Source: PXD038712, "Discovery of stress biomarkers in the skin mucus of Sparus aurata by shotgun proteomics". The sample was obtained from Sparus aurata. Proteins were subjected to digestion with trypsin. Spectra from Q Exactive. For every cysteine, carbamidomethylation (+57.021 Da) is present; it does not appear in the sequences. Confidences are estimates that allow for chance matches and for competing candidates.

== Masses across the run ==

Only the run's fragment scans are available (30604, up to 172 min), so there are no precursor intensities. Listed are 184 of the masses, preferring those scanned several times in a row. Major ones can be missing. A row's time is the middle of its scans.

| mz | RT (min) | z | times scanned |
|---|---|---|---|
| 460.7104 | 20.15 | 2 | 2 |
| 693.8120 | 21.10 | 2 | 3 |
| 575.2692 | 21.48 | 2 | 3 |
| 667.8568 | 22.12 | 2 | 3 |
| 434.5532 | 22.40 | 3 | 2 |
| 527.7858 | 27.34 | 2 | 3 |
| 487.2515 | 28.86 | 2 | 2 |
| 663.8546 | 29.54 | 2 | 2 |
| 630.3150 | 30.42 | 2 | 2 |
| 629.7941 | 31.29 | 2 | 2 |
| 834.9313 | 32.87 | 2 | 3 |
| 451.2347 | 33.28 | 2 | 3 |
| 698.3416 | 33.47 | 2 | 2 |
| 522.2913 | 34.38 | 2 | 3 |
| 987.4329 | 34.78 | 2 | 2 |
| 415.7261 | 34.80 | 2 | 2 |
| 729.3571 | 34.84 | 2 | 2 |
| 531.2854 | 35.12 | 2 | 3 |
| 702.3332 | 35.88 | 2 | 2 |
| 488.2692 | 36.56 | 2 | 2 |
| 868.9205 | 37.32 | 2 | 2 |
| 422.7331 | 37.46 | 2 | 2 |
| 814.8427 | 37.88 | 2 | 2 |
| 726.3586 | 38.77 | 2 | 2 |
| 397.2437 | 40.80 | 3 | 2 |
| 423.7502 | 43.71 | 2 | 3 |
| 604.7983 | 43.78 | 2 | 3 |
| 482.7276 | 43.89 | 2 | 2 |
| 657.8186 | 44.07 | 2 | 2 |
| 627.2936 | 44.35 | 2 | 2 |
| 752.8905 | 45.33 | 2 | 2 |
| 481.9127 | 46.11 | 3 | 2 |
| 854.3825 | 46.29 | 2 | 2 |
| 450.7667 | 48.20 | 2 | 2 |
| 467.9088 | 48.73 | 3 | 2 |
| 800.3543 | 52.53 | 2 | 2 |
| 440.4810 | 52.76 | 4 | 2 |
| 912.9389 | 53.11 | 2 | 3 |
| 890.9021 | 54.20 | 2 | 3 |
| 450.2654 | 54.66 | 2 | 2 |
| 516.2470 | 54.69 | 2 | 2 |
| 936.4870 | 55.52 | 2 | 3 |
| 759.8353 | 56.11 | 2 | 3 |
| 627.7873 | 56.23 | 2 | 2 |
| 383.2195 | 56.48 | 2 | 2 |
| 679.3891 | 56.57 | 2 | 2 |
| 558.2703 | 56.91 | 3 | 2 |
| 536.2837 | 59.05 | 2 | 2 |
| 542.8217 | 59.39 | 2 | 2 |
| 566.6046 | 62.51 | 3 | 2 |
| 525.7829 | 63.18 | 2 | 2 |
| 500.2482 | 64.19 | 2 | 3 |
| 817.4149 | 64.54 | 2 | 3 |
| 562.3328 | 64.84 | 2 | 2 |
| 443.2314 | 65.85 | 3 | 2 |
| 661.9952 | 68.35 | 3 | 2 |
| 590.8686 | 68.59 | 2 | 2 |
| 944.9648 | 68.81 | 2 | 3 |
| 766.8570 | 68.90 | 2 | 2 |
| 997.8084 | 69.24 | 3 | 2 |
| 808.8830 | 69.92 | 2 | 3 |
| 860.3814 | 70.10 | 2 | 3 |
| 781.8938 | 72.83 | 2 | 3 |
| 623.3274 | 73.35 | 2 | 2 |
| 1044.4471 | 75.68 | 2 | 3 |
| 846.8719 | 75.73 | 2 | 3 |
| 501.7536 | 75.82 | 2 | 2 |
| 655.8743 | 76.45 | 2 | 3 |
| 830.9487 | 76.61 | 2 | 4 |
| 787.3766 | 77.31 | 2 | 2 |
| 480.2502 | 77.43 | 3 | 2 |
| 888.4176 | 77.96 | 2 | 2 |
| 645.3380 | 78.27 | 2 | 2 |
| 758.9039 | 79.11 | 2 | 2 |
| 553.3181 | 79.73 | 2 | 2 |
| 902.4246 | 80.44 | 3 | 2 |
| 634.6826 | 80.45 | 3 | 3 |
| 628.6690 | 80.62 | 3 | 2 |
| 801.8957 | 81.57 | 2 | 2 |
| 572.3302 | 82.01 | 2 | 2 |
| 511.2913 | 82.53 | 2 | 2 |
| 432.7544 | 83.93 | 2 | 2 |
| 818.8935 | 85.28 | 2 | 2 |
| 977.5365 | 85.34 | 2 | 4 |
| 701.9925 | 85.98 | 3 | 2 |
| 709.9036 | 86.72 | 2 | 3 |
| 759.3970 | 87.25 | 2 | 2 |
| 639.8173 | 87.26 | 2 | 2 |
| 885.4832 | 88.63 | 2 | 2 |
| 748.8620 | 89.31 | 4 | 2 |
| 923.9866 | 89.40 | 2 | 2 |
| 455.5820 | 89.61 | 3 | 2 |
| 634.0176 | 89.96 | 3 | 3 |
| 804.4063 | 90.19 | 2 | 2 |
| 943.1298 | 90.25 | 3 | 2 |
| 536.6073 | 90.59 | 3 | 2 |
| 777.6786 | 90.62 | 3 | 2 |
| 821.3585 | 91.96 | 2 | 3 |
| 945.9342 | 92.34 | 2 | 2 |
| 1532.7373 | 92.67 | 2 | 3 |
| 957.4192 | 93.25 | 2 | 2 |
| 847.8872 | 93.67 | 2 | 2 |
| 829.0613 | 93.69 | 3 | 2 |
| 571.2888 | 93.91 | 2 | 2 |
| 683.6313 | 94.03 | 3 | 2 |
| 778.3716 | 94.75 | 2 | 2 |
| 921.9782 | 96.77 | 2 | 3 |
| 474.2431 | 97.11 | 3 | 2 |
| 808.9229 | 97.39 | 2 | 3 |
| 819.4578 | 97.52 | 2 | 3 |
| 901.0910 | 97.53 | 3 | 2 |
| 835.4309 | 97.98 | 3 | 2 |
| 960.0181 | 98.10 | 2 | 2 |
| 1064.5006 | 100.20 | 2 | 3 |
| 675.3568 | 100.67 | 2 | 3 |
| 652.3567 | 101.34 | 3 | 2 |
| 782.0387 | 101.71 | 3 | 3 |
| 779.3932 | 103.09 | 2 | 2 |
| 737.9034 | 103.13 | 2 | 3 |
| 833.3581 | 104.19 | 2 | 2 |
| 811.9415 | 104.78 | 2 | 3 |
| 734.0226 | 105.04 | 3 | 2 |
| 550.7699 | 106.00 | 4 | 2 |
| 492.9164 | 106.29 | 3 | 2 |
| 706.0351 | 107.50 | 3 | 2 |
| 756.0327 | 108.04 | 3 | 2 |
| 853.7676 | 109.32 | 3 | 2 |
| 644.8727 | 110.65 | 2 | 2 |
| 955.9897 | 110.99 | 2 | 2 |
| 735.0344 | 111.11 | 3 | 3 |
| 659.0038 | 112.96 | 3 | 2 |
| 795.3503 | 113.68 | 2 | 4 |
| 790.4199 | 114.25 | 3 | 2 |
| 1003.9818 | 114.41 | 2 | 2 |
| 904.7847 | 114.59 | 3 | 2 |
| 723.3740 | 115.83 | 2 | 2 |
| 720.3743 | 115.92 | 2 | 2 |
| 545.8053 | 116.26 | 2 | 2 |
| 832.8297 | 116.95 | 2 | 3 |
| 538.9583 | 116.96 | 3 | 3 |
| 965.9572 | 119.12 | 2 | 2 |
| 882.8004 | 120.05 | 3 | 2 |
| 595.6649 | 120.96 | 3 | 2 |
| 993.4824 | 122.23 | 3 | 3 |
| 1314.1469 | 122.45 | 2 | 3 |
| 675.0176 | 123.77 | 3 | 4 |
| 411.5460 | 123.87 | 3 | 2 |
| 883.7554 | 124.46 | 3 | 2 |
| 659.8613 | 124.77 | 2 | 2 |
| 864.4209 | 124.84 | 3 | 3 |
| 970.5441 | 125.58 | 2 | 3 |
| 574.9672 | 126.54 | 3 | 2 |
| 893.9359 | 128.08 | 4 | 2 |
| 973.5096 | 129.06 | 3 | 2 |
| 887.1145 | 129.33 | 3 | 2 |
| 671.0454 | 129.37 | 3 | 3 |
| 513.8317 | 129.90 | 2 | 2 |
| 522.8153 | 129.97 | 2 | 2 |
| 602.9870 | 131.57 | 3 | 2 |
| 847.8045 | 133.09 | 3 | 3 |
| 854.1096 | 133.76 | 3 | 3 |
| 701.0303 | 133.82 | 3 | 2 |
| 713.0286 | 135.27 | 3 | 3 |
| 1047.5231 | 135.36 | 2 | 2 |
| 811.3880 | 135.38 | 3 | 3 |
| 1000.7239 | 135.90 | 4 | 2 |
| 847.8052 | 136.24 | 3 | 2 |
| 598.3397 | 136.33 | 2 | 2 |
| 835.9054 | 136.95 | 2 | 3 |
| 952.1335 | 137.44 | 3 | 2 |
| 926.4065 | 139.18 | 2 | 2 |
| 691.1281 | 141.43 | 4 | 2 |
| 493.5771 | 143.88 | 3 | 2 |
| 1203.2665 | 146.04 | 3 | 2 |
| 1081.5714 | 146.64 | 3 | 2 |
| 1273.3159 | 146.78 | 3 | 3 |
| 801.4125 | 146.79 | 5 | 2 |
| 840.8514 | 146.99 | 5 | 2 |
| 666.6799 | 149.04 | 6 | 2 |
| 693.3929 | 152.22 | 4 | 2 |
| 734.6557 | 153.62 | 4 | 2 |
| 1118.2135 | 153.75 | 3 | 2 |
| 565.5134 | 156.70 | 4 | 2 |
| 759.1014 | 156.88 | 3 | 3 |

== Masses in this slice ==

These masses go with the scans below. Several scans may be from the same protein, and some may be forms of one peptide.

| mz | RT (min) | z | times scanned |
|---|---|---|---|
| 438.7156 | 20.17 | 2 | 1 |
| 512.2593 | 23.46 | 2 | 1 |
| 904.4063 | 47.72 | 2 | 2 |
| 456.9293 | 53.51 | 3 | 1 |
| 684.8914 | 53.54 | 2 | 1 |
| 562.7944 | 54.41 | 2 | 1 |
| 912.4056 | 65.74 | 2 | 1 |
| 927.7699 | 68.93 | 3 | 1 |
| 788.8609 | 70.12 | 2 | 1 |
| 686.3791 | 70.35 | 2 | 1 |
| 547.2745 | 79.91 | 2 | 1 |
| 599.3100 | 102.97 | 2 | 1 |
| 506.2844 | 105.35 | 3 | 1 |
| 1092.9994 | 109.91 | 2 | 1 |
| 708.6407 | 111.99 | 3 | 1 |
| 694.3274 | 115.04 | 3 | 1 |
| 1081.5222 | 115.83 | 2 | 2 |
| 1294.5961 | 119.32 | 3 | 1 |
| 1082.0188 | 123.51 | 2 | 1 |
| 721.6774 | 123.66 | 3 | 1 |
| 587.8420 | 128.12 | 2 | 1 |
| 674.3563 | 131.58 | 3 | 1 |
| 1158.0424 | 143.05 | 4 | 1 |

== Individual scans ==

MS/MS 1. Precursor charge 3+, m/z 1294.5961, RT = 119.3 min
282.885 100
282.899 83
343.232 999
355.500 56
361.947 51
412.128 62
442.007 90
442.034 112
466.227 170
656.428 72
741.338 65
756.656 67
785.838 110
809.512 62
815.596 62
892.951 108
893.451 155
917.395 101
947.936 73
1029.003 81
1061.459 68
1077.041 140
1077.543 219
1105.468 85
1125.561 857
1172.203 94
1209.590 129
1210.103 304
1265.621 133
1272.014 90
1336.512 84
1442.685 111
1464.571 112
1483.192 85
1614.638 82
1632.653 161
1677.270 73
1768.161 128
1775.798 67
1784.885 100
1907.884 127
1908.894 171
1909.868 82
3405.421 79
Top hit: LGLSCEEQGSCDQPAPPAAEPQKEEEWSDSLIPVK (prob. 90%)
Ions assigned:
343.23: y3
656.43: y6
1784.89: y15
892.95: y15 2+
1077.04: y19 2+
1125.56: y20 2+
1209.59: y22 2+
1483.19: y27 2+
917.40: b8
1061.46: b10
1336.51: b12
1464.57: b13
1632.65: b15
1614.64: b15-H2O
466.23: int PPAAE
741.34: int PQKEEE
893.45: y15 2+ M+1
1077.54: y19 2+ M+1

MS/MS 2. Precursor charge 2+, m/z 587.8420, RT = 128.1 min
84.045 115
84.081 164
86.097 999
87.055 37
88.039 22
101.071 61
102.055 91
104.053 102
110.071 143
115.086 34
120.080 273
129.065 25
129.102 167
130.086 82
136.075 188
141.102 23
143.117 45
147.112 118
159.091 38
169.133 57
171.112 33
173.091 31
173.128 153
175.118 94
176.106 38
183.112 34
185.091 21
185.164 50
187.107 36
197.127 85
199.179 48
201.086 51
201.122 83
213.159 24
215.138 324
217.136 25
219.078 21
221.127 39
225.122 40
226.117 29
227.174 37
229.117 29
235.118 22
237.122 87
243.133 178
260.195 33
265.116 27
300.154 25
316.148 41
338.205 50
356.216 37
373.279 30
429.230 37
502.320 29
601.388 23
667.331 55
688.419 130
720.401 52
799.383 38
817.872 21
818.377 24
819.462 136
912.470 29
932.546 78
Top hit: ELLMSVELLK (prob. 99%)
Ions assigned:
147.11: y1
260.20: y2
373.28: y3
502.32: y4
601.39: y5
688.42: y6
819.46: y7
932.55: y8
243.13: b2
356.22: b3
129.10: y1-H2O
130.09: y1-NH3
225.12: b2-H2O
338.21: b3-H2O
102.06: a1
215.14: a2
187.11: int SV
199.18: int LL-CO
201.12: int VE-CO
219.08: int MS
227.17: int LL
229.12: int VE
316.15: int SVE
429.23: int SVEL
84.05: immonium E-H2O
84.08: immonium K-NH3
86.10: immonium L/I
104.05: immonium M

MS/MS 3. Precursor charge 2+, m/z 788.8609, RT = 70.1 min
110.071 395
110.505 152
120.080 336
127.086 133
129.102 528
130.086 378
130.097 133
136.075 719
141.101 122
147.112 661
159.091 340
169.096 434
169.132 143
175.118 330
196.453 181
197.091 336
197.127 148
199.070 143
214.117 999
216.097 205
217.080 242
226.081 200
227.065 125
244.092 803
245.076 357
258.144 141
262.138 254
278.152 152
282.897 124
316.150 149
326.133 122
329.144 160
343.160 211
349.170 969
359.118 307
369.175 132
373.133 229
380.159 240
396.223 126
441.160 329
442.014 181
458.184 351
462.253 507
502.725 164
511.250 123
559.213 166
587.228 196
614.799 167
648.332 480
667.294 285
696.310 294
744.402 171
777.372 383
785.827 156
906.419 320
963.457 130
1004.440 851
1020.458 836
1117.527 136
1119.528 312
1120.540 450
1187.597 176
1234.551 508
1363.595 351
Top hit: VNEDVNEEWISDK (prob. 99%)
Ions assigned:
147.11: y1
262.14: y2
349.17: y3
462.25: y4
648.33: y5
777.37: y6
906.42: y7
1020.46: y8
1119.53: y9
1234.55: y10
1363.60: y11
214.12: b2
343.16: b3
458.18: b4
129.10: y1-H2O
130.09: y1-NH3
197.09: b2-NH3
326.13: b3-NH3
441.16: b4-NH3
216.10: int NE-CO
217.08: int ED-CO
226.08: int NE-H2O
227.07: int ED-H2O
244.09: int NE
245.08: int ED
316.15: int ISD
329.14: int DVN
359.12: int NED
373.13: int NEE
559.21: int NEEW
159.09: immonium W

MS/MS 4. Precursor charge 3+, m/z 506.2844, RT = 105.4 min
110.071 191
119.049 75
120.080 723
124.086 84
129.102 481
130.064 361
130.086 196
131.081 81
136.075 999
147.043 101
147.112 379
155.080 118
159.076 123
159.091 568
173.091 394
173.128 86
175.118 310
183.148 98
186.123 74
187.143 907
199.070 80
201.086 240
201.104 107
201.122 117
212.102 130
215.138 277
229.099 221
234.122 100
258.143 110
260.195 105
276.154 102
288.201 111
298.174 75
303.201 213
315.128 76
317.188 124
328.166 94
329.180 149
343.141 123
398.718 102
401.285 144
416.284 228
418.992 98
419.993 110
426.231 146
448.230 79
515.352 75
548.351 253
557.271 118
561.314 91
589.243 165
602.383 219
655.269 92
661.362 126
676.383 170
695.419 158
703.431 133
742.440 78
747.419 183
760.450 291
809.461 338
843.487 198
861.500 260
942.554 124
Top hit: TLNPMVTGTSVLGVK (prob. 99%)
Ions assigned:
147.11: y1
303.20: y3
416.28: y4
515.35: y5
602.38: y6
703.43: y7
760.45: y8
861.50: y9
215.14: b2
329.18: b3
426.23: b4
557.27: b5
129.10: y1-H2O
130.09: y1-NH3
742.44: y8-H2O
843.49: y9-H2O
942.55: y10-H2O
187.14: a2
258.14: int VTG
328.17: int PMV
343.14: int NPM

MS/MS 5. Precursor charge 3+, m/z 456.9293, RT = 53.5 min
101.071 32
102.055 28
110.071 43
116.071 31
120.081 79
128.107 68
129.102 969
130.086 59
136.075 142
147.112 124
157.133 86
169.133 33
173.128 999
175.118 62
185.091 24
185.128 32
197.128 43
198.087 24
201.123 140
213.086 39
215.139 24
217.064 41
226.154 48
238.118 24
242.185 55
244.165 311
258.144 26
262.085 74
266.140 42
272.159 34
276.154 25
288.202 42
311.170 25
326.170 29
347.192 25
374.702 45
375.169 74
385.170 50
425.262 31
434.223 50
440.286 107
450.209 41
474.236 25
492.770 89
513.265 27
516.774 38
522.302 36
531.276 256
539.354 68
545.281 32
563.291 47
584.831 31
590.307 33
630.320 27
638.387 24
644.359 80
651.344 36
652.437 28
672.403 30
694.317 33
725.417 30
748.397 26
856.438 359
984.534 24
Top hit: SIALKPDIPSAEK (prob. 99%)
Ions assigned:
147.11: y1
276.15: y2
347.19: y3
434.22: y4
531.28: y5
266.14: y5 2+
644.36: y6
856.44: y8
984.53: y9
492.77: y9 2+
584.83: y11 2+
201.12: b2
272.16: b3
725.42: b7
129.10: y1-H2O
130.09: y1-NH3
258.14: y2-H2O
513.27: y5-H2O
173.13: a2
244.17: a3
157.13: int IA-CO
185.09: int PS
185.13: int IA
213.09: int PD
226.15: int KP
242.19: int LK
326.17: int PDI
385.17: int PSAE
102.06: immonium E

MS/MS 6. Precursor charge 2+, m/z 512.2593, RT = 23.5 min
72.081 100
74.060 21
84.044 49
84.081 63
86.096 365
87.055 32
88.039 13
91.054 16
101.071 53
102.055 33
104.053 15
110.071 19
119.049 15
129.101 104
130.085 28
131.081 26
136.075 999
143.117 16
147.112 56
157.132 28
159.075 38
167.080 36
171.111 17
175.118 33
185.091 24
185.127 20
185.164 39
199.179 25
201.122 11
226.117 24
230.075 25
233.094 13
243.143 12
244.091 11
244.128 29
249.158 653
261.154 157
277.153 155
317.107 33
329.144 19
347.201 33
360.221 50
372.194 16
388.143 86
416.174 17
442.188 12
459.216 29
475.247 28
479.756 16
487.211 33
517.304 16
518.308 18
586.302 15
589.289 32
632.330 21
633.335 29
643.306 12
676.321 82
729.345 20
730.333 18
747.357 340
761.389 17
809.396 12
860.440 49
Top hit: YLASNDVNK (prob. 99%)
Ions assigned:
147.11: y1
261.15: y2
360.22: y3
475.25: y4
589.29: y5
676.32: y6
747.36: y7
860.44: y8
277.15: b2
129.10: y1-H2O
130.09: y1-NH3
243.14: y2-H2O
244.13: y2-NH3
729.35: y7-H2O
730.33: y7-NH3
249.16: a2
131.08: int AS-CO
157.13: int LA-CO
159.08: int AS
185.13: int LA
230.08: int ND
317.11: int SND
329.14: int NDV
388.14: int ASND
416.17: int SNDV
72.08: immonium V
84.08: immonium K-NH3
86.10: immonium L/I
87.06: immonium N
88.04: immonium D
136.08: immonium Y

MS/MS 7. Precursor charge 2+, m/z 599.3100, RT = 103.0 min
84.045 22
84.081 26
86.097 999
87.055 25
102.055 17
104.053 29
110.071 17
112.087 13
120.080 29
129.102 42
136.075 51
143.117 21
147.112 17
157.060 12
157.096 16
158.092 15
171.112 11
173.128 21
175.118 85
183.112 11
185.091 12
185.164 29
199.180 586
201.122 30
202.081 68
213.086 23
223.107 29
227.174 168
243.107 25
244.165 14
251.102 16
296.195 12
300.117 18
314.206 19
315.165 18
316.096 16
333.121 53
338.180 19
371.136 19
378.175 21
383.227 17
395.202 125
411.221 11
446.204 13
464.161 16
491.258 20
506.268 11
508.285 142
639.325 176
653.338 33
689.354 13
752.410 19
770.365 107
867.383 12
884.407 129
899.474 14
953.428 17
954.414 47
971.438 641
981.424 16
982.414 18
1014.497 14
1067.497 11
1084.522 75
Top hit: LLSNMMLGYR (prob. 99%)
Ions assigned:
175.12: y1
338.18: y2
395.20: y3
508.29: y4
639.33: y5
770.37: y6
884.41: y7
971.44: y8
1084.52: y9
227.17: b2
314.21: b3
158.09: y1-NH3
378.18: y3-NH3
491.26: y4-NH3
867.38: y7-NH3
953.43: y8-H2O
954.41: y8-NH3
1067.50: y9-NH3
296.20: b3-H2O
411.22: b4-NH3
199.18: a2
143.12: int LG-CO
171.11: int LG
173.13: int LS-CO
183.11: int LS-H2O
201.12: int LS
202.08: int SN
315.17: int LSN
333.12: int SNM
446.20: int LSNM
464.16: int SNMM
86.10: immonium L/I
87.06: immonium N
104.05: immonium M
112.09: immonium R-NH3
136.08: immonium Y
Further peaks fit a co-eluting peptide: SPDFVFYAPR, charge 2, m/z 599.80; its peaks: b2 185.09, b3 300.12, y4 506.27, y5 653.34, y6 752.41, y7 899.47, y8 1014.50

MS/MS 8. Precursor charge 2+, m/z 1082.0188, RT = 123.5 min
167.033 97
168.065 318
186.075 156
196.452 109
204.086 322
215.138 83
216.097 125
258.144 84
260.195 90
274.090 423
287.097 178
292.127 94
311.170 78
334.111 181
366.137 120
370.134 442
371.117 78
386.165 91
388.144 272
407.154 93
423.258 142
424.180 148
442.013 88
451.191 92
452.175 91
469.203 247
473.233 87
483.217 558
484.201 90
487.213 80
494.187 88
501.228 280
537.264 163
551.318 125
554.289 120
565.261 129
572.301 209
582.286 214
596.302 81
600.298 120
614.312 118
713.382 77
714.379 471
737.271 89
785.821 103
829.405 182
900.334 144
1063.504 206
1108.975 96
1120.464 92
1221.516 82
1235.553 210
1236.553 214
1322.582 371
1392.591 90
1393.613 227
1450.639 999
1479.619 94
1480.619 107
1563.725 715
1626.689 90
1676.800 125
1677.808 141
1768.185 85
Top hit: VN[Deamidated]GNTILGASGDYADYQYLK (prob. 90%); alternatively VNGN[Deamidated]TILGASGDYADYQYLK (prob. 5%)
Localization is not certain.
Ions assigned under the best match:
260.20: y2
423.26: y3
551.32: y4
714.38: y5
829.41: y6
1063.50: y8
1235.55: y10
1322.58: y11
1393.61: y12
1450.64: y13
1563.73: y14
1676.80: y15
386.17: b4
487.21: b5
600.30: b6
713.38: b7
469.20: b5-H2O
582.29: b6-H2O
572.30: a6
215.14: int TI
216.10: int NT
287.10: int N[Deamidated]GN
292.13: int YQ
388.14: int N[Deamidated]GNT
407.15: int DYQ
1236.55: y10 M+1
1677.81: y15 M+1

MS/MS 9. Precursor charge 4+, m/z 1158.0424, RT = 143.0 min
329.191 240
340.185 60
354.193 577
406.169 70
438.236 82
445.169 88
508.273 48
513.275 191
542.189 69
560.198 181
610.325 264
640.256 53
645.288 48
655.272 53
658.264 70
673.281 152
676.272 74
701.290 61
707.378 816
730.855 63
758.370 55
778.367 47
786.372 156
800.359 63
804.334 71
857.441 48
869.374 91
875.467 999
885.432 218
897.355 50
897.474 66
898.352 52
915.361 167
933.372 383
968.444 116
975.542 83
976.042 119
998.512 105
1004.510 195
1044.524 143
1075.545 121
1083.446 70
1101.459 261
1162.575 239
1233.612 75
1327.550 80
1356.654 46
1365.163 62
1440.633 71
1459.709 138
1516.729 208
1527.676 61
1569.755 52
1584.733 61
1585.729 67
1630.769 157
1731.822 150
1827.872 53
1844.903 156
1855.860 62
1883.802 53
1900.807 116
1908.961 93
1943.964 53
Top hit: unknown

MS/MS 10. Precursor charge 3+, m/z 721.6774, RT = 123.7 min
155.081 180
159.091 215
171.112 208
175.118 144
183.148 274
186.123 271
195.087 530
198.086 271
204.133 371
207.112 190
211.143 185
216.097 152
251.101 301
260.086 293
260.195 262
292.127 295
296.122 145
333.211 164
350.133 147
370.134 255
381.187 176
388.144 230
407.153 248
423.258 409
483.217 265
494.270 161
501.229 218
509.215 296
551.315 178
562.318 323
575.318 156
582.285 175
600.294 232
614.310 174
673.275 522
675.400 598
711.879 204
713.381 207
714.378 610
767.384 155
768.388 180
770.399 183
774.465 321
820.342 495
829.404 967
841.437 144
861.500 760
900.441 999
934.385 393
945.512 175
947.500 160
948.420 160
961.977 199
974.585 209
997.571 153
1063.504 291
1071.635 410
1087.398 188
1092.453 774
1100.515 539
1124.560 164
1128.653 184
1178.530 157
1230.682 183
Same neutral mass as scan 8, in a different charge state and at about the same time. Recurring here: scan 8's b6, b7, y2, y3, y4, y5, y6 and y8.
Top hit: VN[Deamidated]GNTILGASGDYADYQYLK (prob. 85%); alternatively VNGN[Deamidated]TILGASGDYADYQYLK (prob. 10%)
Localization is not certain.
Ions assigned under the best match:
260.20: y2
423.26: y3
551.32: y4
714.38: y5
829.40: y6
900.44: y7
1063.50: y8
1178.53: y9
600.29: b6
713.38: b7
770.40: b8
841.44: b9
1100.52: b12
582.29: b6-H2O
198.09: int GAS-H2O
216.10: int GAS
260.09: int SGD
350.13: int DYA
388.14: int N[Deamidated]GNT
407.15: int DYQ

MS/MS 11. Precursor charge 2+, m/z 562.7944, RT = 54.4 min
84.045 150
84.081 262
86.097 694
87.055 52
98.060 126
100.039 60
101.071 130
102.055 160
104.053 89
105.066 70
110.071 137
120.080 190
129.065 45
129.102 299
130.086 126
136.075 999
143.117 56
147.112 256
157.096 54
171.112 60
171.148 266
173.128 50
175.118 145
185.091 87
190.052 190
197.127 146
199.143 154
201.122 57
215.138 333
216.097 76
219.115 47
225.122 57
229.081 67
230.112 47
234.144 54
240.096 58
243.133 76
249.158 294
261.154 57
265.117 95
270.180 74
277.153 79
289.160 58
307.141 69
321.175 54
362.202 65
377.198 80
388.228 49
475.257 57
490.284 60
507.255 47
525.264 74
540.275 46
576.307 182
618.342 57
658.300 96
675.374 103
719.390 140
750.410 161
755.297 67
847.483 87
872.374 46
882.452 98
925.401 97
Top hit: ELYTQLTEK (prob. 99%)
Ions assigned:
147.11: y1
377.20: y3
490.28: y4
618.34: y5
719.39: y6
882.45: y7
243.13: b2
129.10: y1-H2O
130.09: y1-NH3
225.12: b2-H2O
102.06: a1
215.14: a2
84.05: immonium E-H2O
84.08: immonium K-NH3
86.10: immonium L/I
101.07: immonium Q
136.08: immonium Y

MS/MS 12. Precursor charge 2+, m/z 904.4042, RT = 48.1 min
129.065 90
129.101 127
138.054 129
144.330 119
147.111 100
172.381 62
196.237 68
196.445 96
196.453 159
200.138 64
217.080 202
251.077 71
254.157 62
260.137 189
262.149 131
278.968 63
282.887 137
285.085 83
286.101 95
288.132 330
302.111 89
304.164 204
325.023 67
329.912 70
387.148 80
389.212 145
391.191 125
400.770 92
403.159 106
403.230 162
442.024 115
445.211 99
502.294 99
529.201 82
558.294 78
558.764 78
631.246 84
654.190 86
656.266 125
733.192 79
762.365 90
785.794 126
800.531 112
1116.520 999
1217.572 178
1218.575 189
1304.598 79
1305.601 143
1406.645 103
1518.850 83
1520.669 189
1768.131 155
Top hit: TWDTSTPEQSNAVESR (prob. 99%)
Ions assigned:
262.15: y2
391.19: y3
762.37: y7
1116.52: y10
558.76: y10 2+
1217.57: y11
1304.60: y12
1520.67: y14
288.13: b2
403.16: b3
260.14: a2
1218.58: y11 M+1

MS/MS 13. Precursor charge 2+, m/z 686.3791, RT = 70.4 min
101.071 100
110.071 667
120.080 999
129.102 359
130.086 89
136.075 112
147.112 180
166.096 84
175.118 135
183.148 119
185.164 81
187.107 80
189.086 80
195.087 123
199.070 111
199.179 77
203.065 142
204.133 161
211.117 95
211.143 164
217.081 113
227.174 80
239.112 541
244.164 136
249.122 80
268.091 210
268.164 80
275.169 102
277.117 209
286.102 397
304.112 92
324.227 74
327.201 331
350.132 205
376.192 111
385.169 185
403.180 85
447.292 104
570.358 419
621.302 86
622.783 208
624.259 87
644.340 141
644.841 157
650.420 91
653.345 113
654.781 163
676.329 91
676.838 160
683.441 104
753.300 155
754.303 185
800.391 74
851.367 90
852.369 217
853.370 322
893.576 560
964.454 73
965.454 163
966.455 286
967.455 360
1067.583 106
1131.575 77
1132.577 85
Top hit: SDFEPLLPTKPK (prob. 99%)
Ions assigned:
147.11: y1
244.16: y2
570.36: y5
683.44: y6
893.58: y8
447.29: y8 2+
203.07: b2
350.13: b3
129.10: y1-H2O
130.09: y1-NH3
324.23: int PLL
327.20: int PTK
650.42: int PLLPTK
120.08: immonium F

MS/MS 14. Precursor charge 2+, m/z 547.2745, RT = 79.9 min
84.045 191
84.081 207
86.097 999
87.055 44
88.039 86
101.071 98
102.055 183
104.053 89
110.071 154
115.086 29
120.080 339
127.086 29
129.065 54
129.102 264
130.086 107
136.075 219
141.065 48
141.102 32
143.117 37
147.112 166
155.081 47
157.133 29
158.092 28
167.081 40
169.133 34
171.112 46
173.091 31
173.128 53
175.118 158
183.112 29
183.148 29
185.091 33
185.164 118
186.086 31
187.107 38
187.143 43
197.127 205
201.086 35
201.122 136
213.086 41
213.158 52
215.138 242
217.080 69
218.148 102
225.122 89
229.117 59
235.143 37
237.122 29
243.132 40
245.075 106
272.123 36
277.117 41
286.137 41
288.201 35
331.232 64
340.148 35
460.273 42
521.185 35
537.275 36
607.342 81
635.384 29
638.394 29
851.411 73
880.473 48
Top hit: ELDEFELAK (prob. 99%)
Ions assigned:
147.11: y1
218.15: y2
331.23: y3
460.27: y4
607.34: y5
851.41: y7
243.13: b2
129.10: y1-H2O
130.09: y1-NH3
201.12: y2-NH3
225.12: b2-H2O
340.15: b3-H2O
102.06: a1
215.14: a2
217.08: int DE-CO
229.12: int LD
245.08: int DE
277.12: int EF
521.19: int DEFE
84.05: immonium E-H2O
84.08: immonium K-NH3
86.10: immonium L/I
88.04: immonium D
120.08: immonium F

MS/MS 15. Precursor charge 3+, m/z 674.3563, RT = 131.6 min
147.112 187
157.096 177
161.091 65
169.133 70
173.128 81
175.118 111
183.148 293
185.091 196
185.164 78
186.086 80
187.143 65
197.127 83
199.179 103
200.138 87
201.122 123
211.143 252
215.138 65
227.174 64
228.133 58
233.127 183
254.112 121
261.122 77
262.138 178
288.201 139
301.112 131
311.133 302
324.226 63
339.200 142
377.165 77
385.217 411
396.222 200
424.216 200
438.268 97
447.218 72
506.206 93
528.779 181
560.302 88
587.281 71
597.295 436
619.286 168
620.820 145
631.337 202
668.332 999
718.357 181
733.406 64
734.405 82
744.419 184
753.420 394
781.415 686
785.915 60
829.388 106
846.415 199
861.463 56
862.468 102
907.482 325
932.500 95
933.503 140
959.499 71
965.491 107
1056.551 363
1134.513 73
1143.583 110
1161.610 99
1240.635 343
Top hit: RLDPDAIPSPIQVIEDDK (prob. 50%); alternatively RIDPDAIPSPIQVIEDDK (prob. 50%)
I/L variants: identical fragment masses.
Ions assigned under the best match:
147.11: y1
262.14: y2
377.17: y3
506.21: y4
619.29: y5
718.36: y6
846.42: y7
959.50: y8
1056.55: y9
528.78: y9 2+
1143.58: y10
1240.64: y11
620.82: y11 2+
385.22: b3
597.30: b5
668.33: b6
781.42: b7
965.49: b9
829.39: y7-NH3
233.13: b4-NH3 2+
753.42: a7
157.10: int PS-CO
183.15: int IP-CO
185.09: int PS
200.14: int QV-CO
211.14: int IP
228.13: int QV
339.20: int PIQ
438.27: int PIQV

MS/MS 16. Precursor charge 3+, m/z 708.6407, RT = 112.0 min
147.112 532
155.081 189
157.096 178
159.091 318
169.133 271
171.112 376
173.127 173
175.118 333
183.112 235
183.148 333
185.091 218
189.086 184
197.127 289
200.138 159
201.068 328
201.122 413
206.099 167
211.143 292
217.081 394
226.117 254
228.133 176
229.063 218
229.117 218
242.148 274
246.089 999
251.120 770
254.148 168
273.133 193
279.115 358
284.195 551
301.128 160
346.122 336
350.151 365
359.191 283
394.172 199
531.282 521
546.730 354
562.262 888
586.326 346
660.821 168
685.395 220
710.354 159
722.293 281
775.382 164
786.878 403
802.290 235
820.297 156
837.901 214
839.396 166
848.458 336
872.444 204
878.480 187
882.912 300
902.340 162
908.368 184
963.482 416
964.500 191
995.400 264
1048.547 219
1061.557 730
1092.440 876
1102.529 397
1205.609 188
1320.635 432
Top hit: NWGCSNTVIPSWCPASCK (prob. 99%)
Ions assigned:
147.11: y1
394.17: y3
562.26: y5
722.29: y6
908.37: y7
995.40: y8
546.73: y9 2+
301.13: b2
820.30: b7
802.29: b7-H2O
902.34: b8-NH3
273.13: a2
159.09: immonium W
Further peaks fit a co-eluting peptide: MNLSEEVDLEDYVARPDK, charge 3, m/z 708.34; its peaks: b2 246.09, y3 359.19, y5 586.33, y6 685.40, y7 848.46, y8 963.48, y10 1205.61, y11 1320.64

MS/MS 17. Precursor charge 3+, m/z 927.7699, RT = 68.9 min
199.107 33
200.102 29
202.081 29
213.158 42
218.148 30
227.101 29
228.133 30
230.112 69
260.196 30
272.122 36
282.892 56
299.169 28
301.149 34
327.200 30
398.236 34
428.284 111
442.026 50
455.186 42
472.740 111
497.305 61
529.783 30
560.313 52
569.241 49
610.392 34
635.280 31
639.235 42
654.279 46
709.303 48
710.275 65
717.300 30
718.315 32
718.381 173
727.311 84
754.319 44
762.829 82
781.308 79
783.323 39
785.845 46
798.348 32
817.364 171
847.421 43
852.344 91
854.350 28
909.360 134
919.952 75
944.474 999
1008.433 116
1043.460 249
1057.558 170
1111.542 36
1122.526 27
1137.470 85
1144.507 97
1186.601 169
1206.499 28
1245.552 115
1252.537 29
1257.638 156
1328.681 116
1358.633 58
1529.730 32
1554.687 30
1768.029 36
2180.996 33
Top hit: ENHEEAAAGVESTQAAELPEGTGSLQR (prob. 99%)
Ions assigned:
560.31: y5
718.38: y7
847.42: y8
944.47: y9
472.74: y9 2+
1057.56: y10
1186.60: y11
1257.64: y12
1328.68: y13
639.24: b5
710.28: b6
781.31: b7
852.34: b8
909.36: b9
455.19: b9 2+
1008.43: b10
1137.47: b11
569.24: b11 2+
727.31: b14 2+
762.83: b15 2+
798.35: b16 2+
1206.50: b12-H2O
654.28: b13-H2O 2+
754.32: b15-NH3 2+
854.35: b17-NH3 2+
199.11: int PE-CO
200.10: int QA
227.10: int PE
228.13: int AGV
230.11: int TQ
272.12: int EAA
299.17: int AAGV
301.15: int TQA

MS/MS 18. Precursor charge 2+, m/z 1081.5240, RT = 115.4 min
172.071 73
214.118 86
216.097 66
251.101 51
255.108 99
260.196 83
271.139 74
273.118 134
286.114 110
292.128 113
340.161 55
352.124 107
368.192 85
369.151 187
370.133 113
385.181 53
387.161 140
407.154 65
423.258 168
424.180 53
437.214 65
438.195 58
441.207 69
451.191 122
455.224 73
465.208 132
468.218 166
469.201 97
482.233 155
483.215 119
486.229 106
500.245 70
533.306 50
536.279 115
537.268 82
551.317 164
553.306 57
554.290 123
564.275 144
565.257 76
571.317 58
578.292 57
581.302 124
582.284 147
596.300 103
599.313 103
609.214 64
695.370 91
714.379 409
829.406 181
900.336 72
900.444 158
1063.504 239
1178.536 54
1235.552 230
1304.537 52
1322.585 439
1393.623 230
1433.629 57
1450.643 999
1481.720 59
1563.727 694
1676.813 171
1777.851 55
Relative to scan 10, the neutral mass is about 0.98 Da lighter. Shared peaks include scan 10's y2, y3, y4, y5, y6, y7, y8 and y9. Moved by the same mass: scan 10's b6 to 599.31.
Top hit: VNGNTILGASGDYADYQYLK (prob. 99%)
Ions assigned:
260.20: y2
423.26: y3
551.32: y4
714.38: y5
829.41: y6
900.44: y7
1063.50: y8
1178.54: y9
1235.55: y10
1322.59: y11
1393.62: y12
1450.64: y13
1563.73: y14
1676.81: y15
1777.85: y16
214.12: b2
271.14: b3
385.18: b4
486.23: b5
599.31: b6
533.31: y4-H2O
1433.63: y13-NH3
468.22: b5-H2O
469.20: b5-NH3
581.30: b6-H2O
582.28: b6-NH3
695.37: b7-NH3
571.32: a6
172.07: int NG
216.10: int NT
255.11: int GNT-H2O
273.12: int GNT
286.11: int NGN
292.13: int YQ
387.16: int NGNT
407.15: int DYQ

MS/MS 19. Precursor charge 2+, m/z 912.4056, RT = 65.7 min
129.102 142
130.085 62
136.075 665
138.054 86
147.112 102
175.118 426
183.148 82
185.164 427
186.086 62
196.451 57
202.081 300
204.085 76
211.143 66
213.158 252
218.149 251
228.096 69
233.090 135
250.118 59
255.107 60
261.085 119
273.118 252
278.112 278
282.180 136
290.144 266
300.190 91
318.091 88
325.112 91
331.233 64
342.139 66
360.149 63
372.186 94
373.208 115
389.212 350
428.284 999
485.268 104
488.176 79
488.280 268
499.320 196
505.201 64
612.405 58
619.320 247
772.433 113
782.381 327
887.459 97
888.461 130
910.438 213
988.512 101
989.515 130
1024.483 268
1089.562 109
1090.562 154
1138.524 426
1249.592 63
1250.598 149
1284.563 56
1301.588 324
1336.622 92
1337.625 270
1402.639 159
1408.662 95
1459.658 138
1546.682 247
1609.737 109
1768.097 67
Top hit: YNSGTYNNQYMVVDR (prob. 99%)
Ions assigned:
175.12: y1
290.14: y2
389.21: y3
488.28: y4
619.32: y5
782.38: y6
910.44: y7
1024.48: y8
1138.52: y9
1301.59: y10
1402.64: y11
1459.66: y12
1546.68: y13
278.11: b2
273.12: y2-NH3
372.19: y3-NH3
1284.56: y10-NH3
261.09: b2-NH3
505.20: b5-H2O
250.12: a2
202.08: int NS
360.15: int NSGT
136.08: immonium Y

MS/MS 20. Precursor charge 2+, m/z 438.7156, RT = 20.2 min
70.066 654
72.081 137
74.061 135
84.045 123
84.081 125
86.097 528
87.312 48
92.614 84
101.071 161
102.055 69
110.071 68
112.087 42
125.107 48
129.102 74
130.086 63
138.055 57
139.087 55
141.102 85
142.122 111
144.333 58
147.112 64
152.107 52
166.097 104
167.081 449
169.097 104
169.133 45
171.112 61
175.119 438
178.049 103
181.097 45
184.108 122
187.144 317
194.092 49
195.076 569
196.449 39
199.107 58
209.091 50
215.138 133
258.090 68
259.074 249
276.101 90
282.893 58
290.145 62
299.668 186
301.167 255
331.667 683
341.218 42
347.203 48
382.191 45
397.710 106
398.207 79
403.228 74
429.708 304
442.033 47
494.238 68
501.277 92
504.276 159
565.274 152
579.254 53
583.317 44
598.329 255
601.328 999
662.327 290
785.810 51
Top hit: QM[Oxidation]PTIDR (prob. 99%)
Ions assigned:
175.12: y1
290.15: y2
403.23: y3
504.28: y4
601.33: y5
301.17: y5 2+
276.10: b2
583.32: y5-H2O
258.09: b2-H2O
259.07: b2-NH3
101.07: a1
429.71: parent-H2O 2+
171.11: int PT-CO
181.10: int PT-H2O
187.14: int TI-CO
199.11: int PT
215.14: int TI
70.07: immonium P
74.06: immonium T
84.05: immonium Q-NH3
86.10: immonium L/I
112.09: immonium R-NH3

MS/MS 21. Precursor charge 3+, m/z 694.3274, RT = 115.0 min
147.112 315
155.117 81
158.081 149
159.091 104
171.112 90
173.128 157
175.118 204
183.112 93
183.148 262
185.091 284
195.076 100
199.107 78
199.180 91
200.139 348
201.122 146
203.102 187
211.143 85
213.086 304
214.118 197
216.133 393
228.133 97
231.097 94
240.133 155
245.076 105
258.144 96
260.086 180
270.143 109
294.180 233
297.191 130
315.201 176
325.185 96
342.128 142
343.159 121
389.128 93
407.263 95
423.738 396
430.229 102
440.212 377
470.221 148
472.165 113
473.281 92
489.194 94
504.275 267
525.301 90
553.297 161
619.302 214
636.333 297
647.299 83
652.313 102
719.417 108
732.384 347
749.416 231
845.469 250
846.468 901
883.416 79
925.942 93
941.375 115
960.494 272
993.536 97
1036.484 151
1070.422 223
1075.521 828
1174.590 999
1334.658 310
Top hit: ETSGDEKPDEFPINDIFK (prob. 99%)
Ions assigned:
147.11: y1
294.18: y2
407.26: y3
636.33: y5
749.42: y6
846.47: y7
423.74: y7 2+
993.54: y8
619.30: y10 2+
1334.66: y11
925.94: y16 2+
231.10: b2
504.28: y4-H2O
732.38: y6-NH3
213.09: b2-H2O
472.17: b5-H2O
941.38: b9-H2O
1070.42: b10-H2O
203.10: a2
260.09: int SGD
325.19: int PIN
342.13: int PDE
343.16: int IND
389.13: int SGDE
440.21: int PIND
470.22: int DEKP
489.19: int PDEF
553.30: int PINDI

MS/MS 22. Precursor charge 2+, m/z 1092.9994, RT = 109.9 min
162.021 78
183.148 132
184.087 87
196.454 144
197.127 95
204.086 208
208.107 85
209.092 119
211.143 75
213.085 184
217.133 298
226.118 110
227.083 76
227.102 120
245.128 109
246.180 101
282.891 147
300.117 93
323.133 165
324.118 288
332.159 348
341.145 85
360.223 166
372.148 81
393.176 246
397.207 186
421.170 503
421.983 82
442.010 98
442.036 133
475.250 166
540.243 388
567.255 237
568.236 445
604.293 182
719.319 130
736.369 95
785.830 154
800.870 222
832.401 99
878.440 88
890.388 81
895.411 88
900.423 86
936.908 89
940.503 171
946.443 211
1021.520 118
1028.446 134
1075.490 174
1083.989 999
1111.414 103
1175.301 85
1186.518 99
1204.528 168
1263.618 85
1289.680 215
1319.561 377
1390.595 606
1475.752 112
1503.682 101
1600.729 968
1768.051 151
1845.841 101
Top hit: QPDPFPLADEENLDEDNVK (prob. 99%)
Ions assigned:
246.18: y2
360.22: y3
475.25: y4
604.29: y5
719.32: y6
832.40: y7
946.44: y8
1075.49: y9
1204.53: y10
1319.56: y11
1390.60: y12
1503.68: y13
1600.73: y14
800.87: y14 2+
226.12: b2
341.15: b3
1186.52: y10-H2O
208.11: b2-H2O
209.09: b2-NH3
323.13: b3-H2O
324.12: b3-NH3
421.17: b4-NH3
567.26: b5-H2O
568.24: b5-NH3
1083.99: parent-H2O 2+
183.15: int PL-CO
211.14: int PL
213.09: int PD
217.13: int PF-CO
245.13: int PF
397.21: int PLAD

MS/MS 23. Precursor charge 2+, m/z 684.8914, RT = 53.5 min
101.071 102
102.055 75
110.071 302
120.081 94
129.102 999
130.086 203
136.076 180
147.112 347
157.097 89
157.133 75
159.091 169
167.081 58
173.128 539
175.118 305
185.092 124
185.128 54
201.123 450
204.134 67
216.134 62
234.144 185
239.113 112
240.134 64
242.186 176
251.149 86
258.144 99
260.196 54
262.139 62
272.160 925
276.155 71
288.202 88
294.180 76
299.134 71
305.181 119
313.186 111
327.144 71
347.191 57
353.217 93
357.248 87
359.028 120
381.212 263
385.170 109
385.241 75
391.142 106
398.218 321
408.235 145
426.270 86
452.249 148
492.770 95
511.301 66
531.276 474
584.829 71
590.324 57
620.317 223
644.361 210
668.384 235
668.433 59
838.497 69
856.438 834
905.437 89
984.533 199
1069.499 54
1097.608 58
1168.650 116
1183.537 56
Same neutral mass as scan 5, at another charge and at about the same time. Shared peaks include that scan's y2, y3, y5, y6, y8, y9, y9 2+ and y11 2+.
Top hit: SIALKPDIPSAEK (prob. 99%)
Ions assigned:
147.11: y1
276.16: y2
347.19: y3
531.28: y5
644.36: y6
856.44: y8
984.53: y9
492.77: y9 2+
1097.61: y10
1168.65: y11
584.83: y11 2+
201.12: b2
272.16: b3
385.24: b4
838.50: b8
129.10: y1-H2O
130.09: y1-NH3
258.14: y2-H2O
173.13: a2
357.25: a4
157.10: int PS-CO
157.13: int IA-CO
167.08: int PS-H2O
185.09: int PS
185.13: int IA
242.19: int LK
385.17: int PSAE
102.06: immonium E

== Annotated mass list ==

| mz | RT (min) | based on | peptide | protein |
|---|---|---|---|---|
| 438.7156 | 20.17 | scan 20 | QM[Oxidation]PTIDR | casp1 |
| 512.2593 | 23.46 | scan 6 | YLASNDVNK | PSMB8 |
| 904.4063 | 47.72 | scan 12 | TWDTSTPEQSNAVESR | znf185 |
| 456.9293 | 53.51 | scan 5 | SIALKPDIPSAEK | CD2AP |
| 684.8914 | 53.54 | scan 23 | SIALKPDIPSAEK | CD2AP |
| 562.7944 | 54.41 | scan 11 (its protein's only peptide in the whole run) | ELYTQLTEK | NELFB (rests on one peptide) |
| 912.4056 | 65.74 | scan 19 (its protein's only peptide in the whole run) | YNSGTYNNQYMVVDR | PLBD1 (rests on one peptide) |
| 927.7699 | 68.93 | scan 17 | ENHEEAAAGVESTQAAELPEGTGSLQR | PPP1R9B |
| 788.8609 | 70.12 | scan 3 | VNEDVNEEWISDK | NDUFS1 |
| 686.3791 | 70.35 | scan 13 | SDFEPLLPTKPK | CD2AP |
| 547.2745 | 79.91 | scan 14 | ELDEFELAK | ABCF2 |
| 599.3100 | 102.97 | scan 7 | LLSNMMLGYR | PSMB8 |
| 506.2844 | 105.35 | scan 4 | TLNPMVTGTSVLGVK | Proteasome subunit beta type-4 (A0A024CHG3) |
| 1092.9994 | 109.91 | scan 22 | QPDPFPLADEENLDEDNVK | casp1 |
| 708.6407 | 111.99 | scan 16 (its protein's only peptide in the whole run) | NWGCSNTVIPSWCPASCK | CRISP3 (rests on one peptide) |
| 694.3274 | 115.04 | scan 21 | ETSGDEKPDEFPINDIFK | casp1 |
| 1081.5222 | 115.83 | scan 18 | VNGNTILGASGDYADYQYLK | Proteasome subunit beta type-4 (A0A024CHG3) |
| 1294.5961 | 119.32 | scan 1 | LGLSCEEQGSCDQPAPPAAEPQKEEEWSDSLIPVK | casp1 |
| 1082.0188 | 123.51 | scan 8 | VN[Deamidated]GNTILGASGDYADYQYLK (site uncertain) | Proteasome subunit beta type-4 (A0A024CHG3) |
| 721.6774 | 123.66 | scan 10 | VN[Deamidated]GNTILGASGDYADYQYLK (site uncertain) | Proteasome subunit beta type-4 (A0A024CHG3) |
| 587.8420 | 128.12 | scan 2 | ELLMSVELLK | CD2AP |
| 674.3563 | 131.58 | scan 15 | RLDPDAIPSPIQVIEDDK (I or L uncertain) | sec24c |
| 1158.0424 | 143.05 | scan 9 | unknown | - |

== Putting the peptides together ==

- Scans 1, 20, 21 and 22: 4 peptides of Caspase-1 (casp1, A8E0J8). These scans cover residues 87-121, 234-251, 298-316 and 384-390 of its 403 residues.
- Scans 2, 5, 13 and 23: 3 peptides of Osteoclast-stimulating factor 1 (CD2AP, A0A671TZT2). These scans cover residues 371-383, 450-461 and 603-612 of its 650 residues.
- Scans 4, 8, 10 and 18: 2 peptides of Proteasome subunit beta type-4 (N3, A0A024CHG3). These scans cover residues 38-52 and 82-101 of its 252 residues.
- Scans 6 and 7: 2 peptides of Proteasome subunit beta (PSMB8, A0A671XE65). These scans cover residues 96-104 and 153-162 of its 275 residues.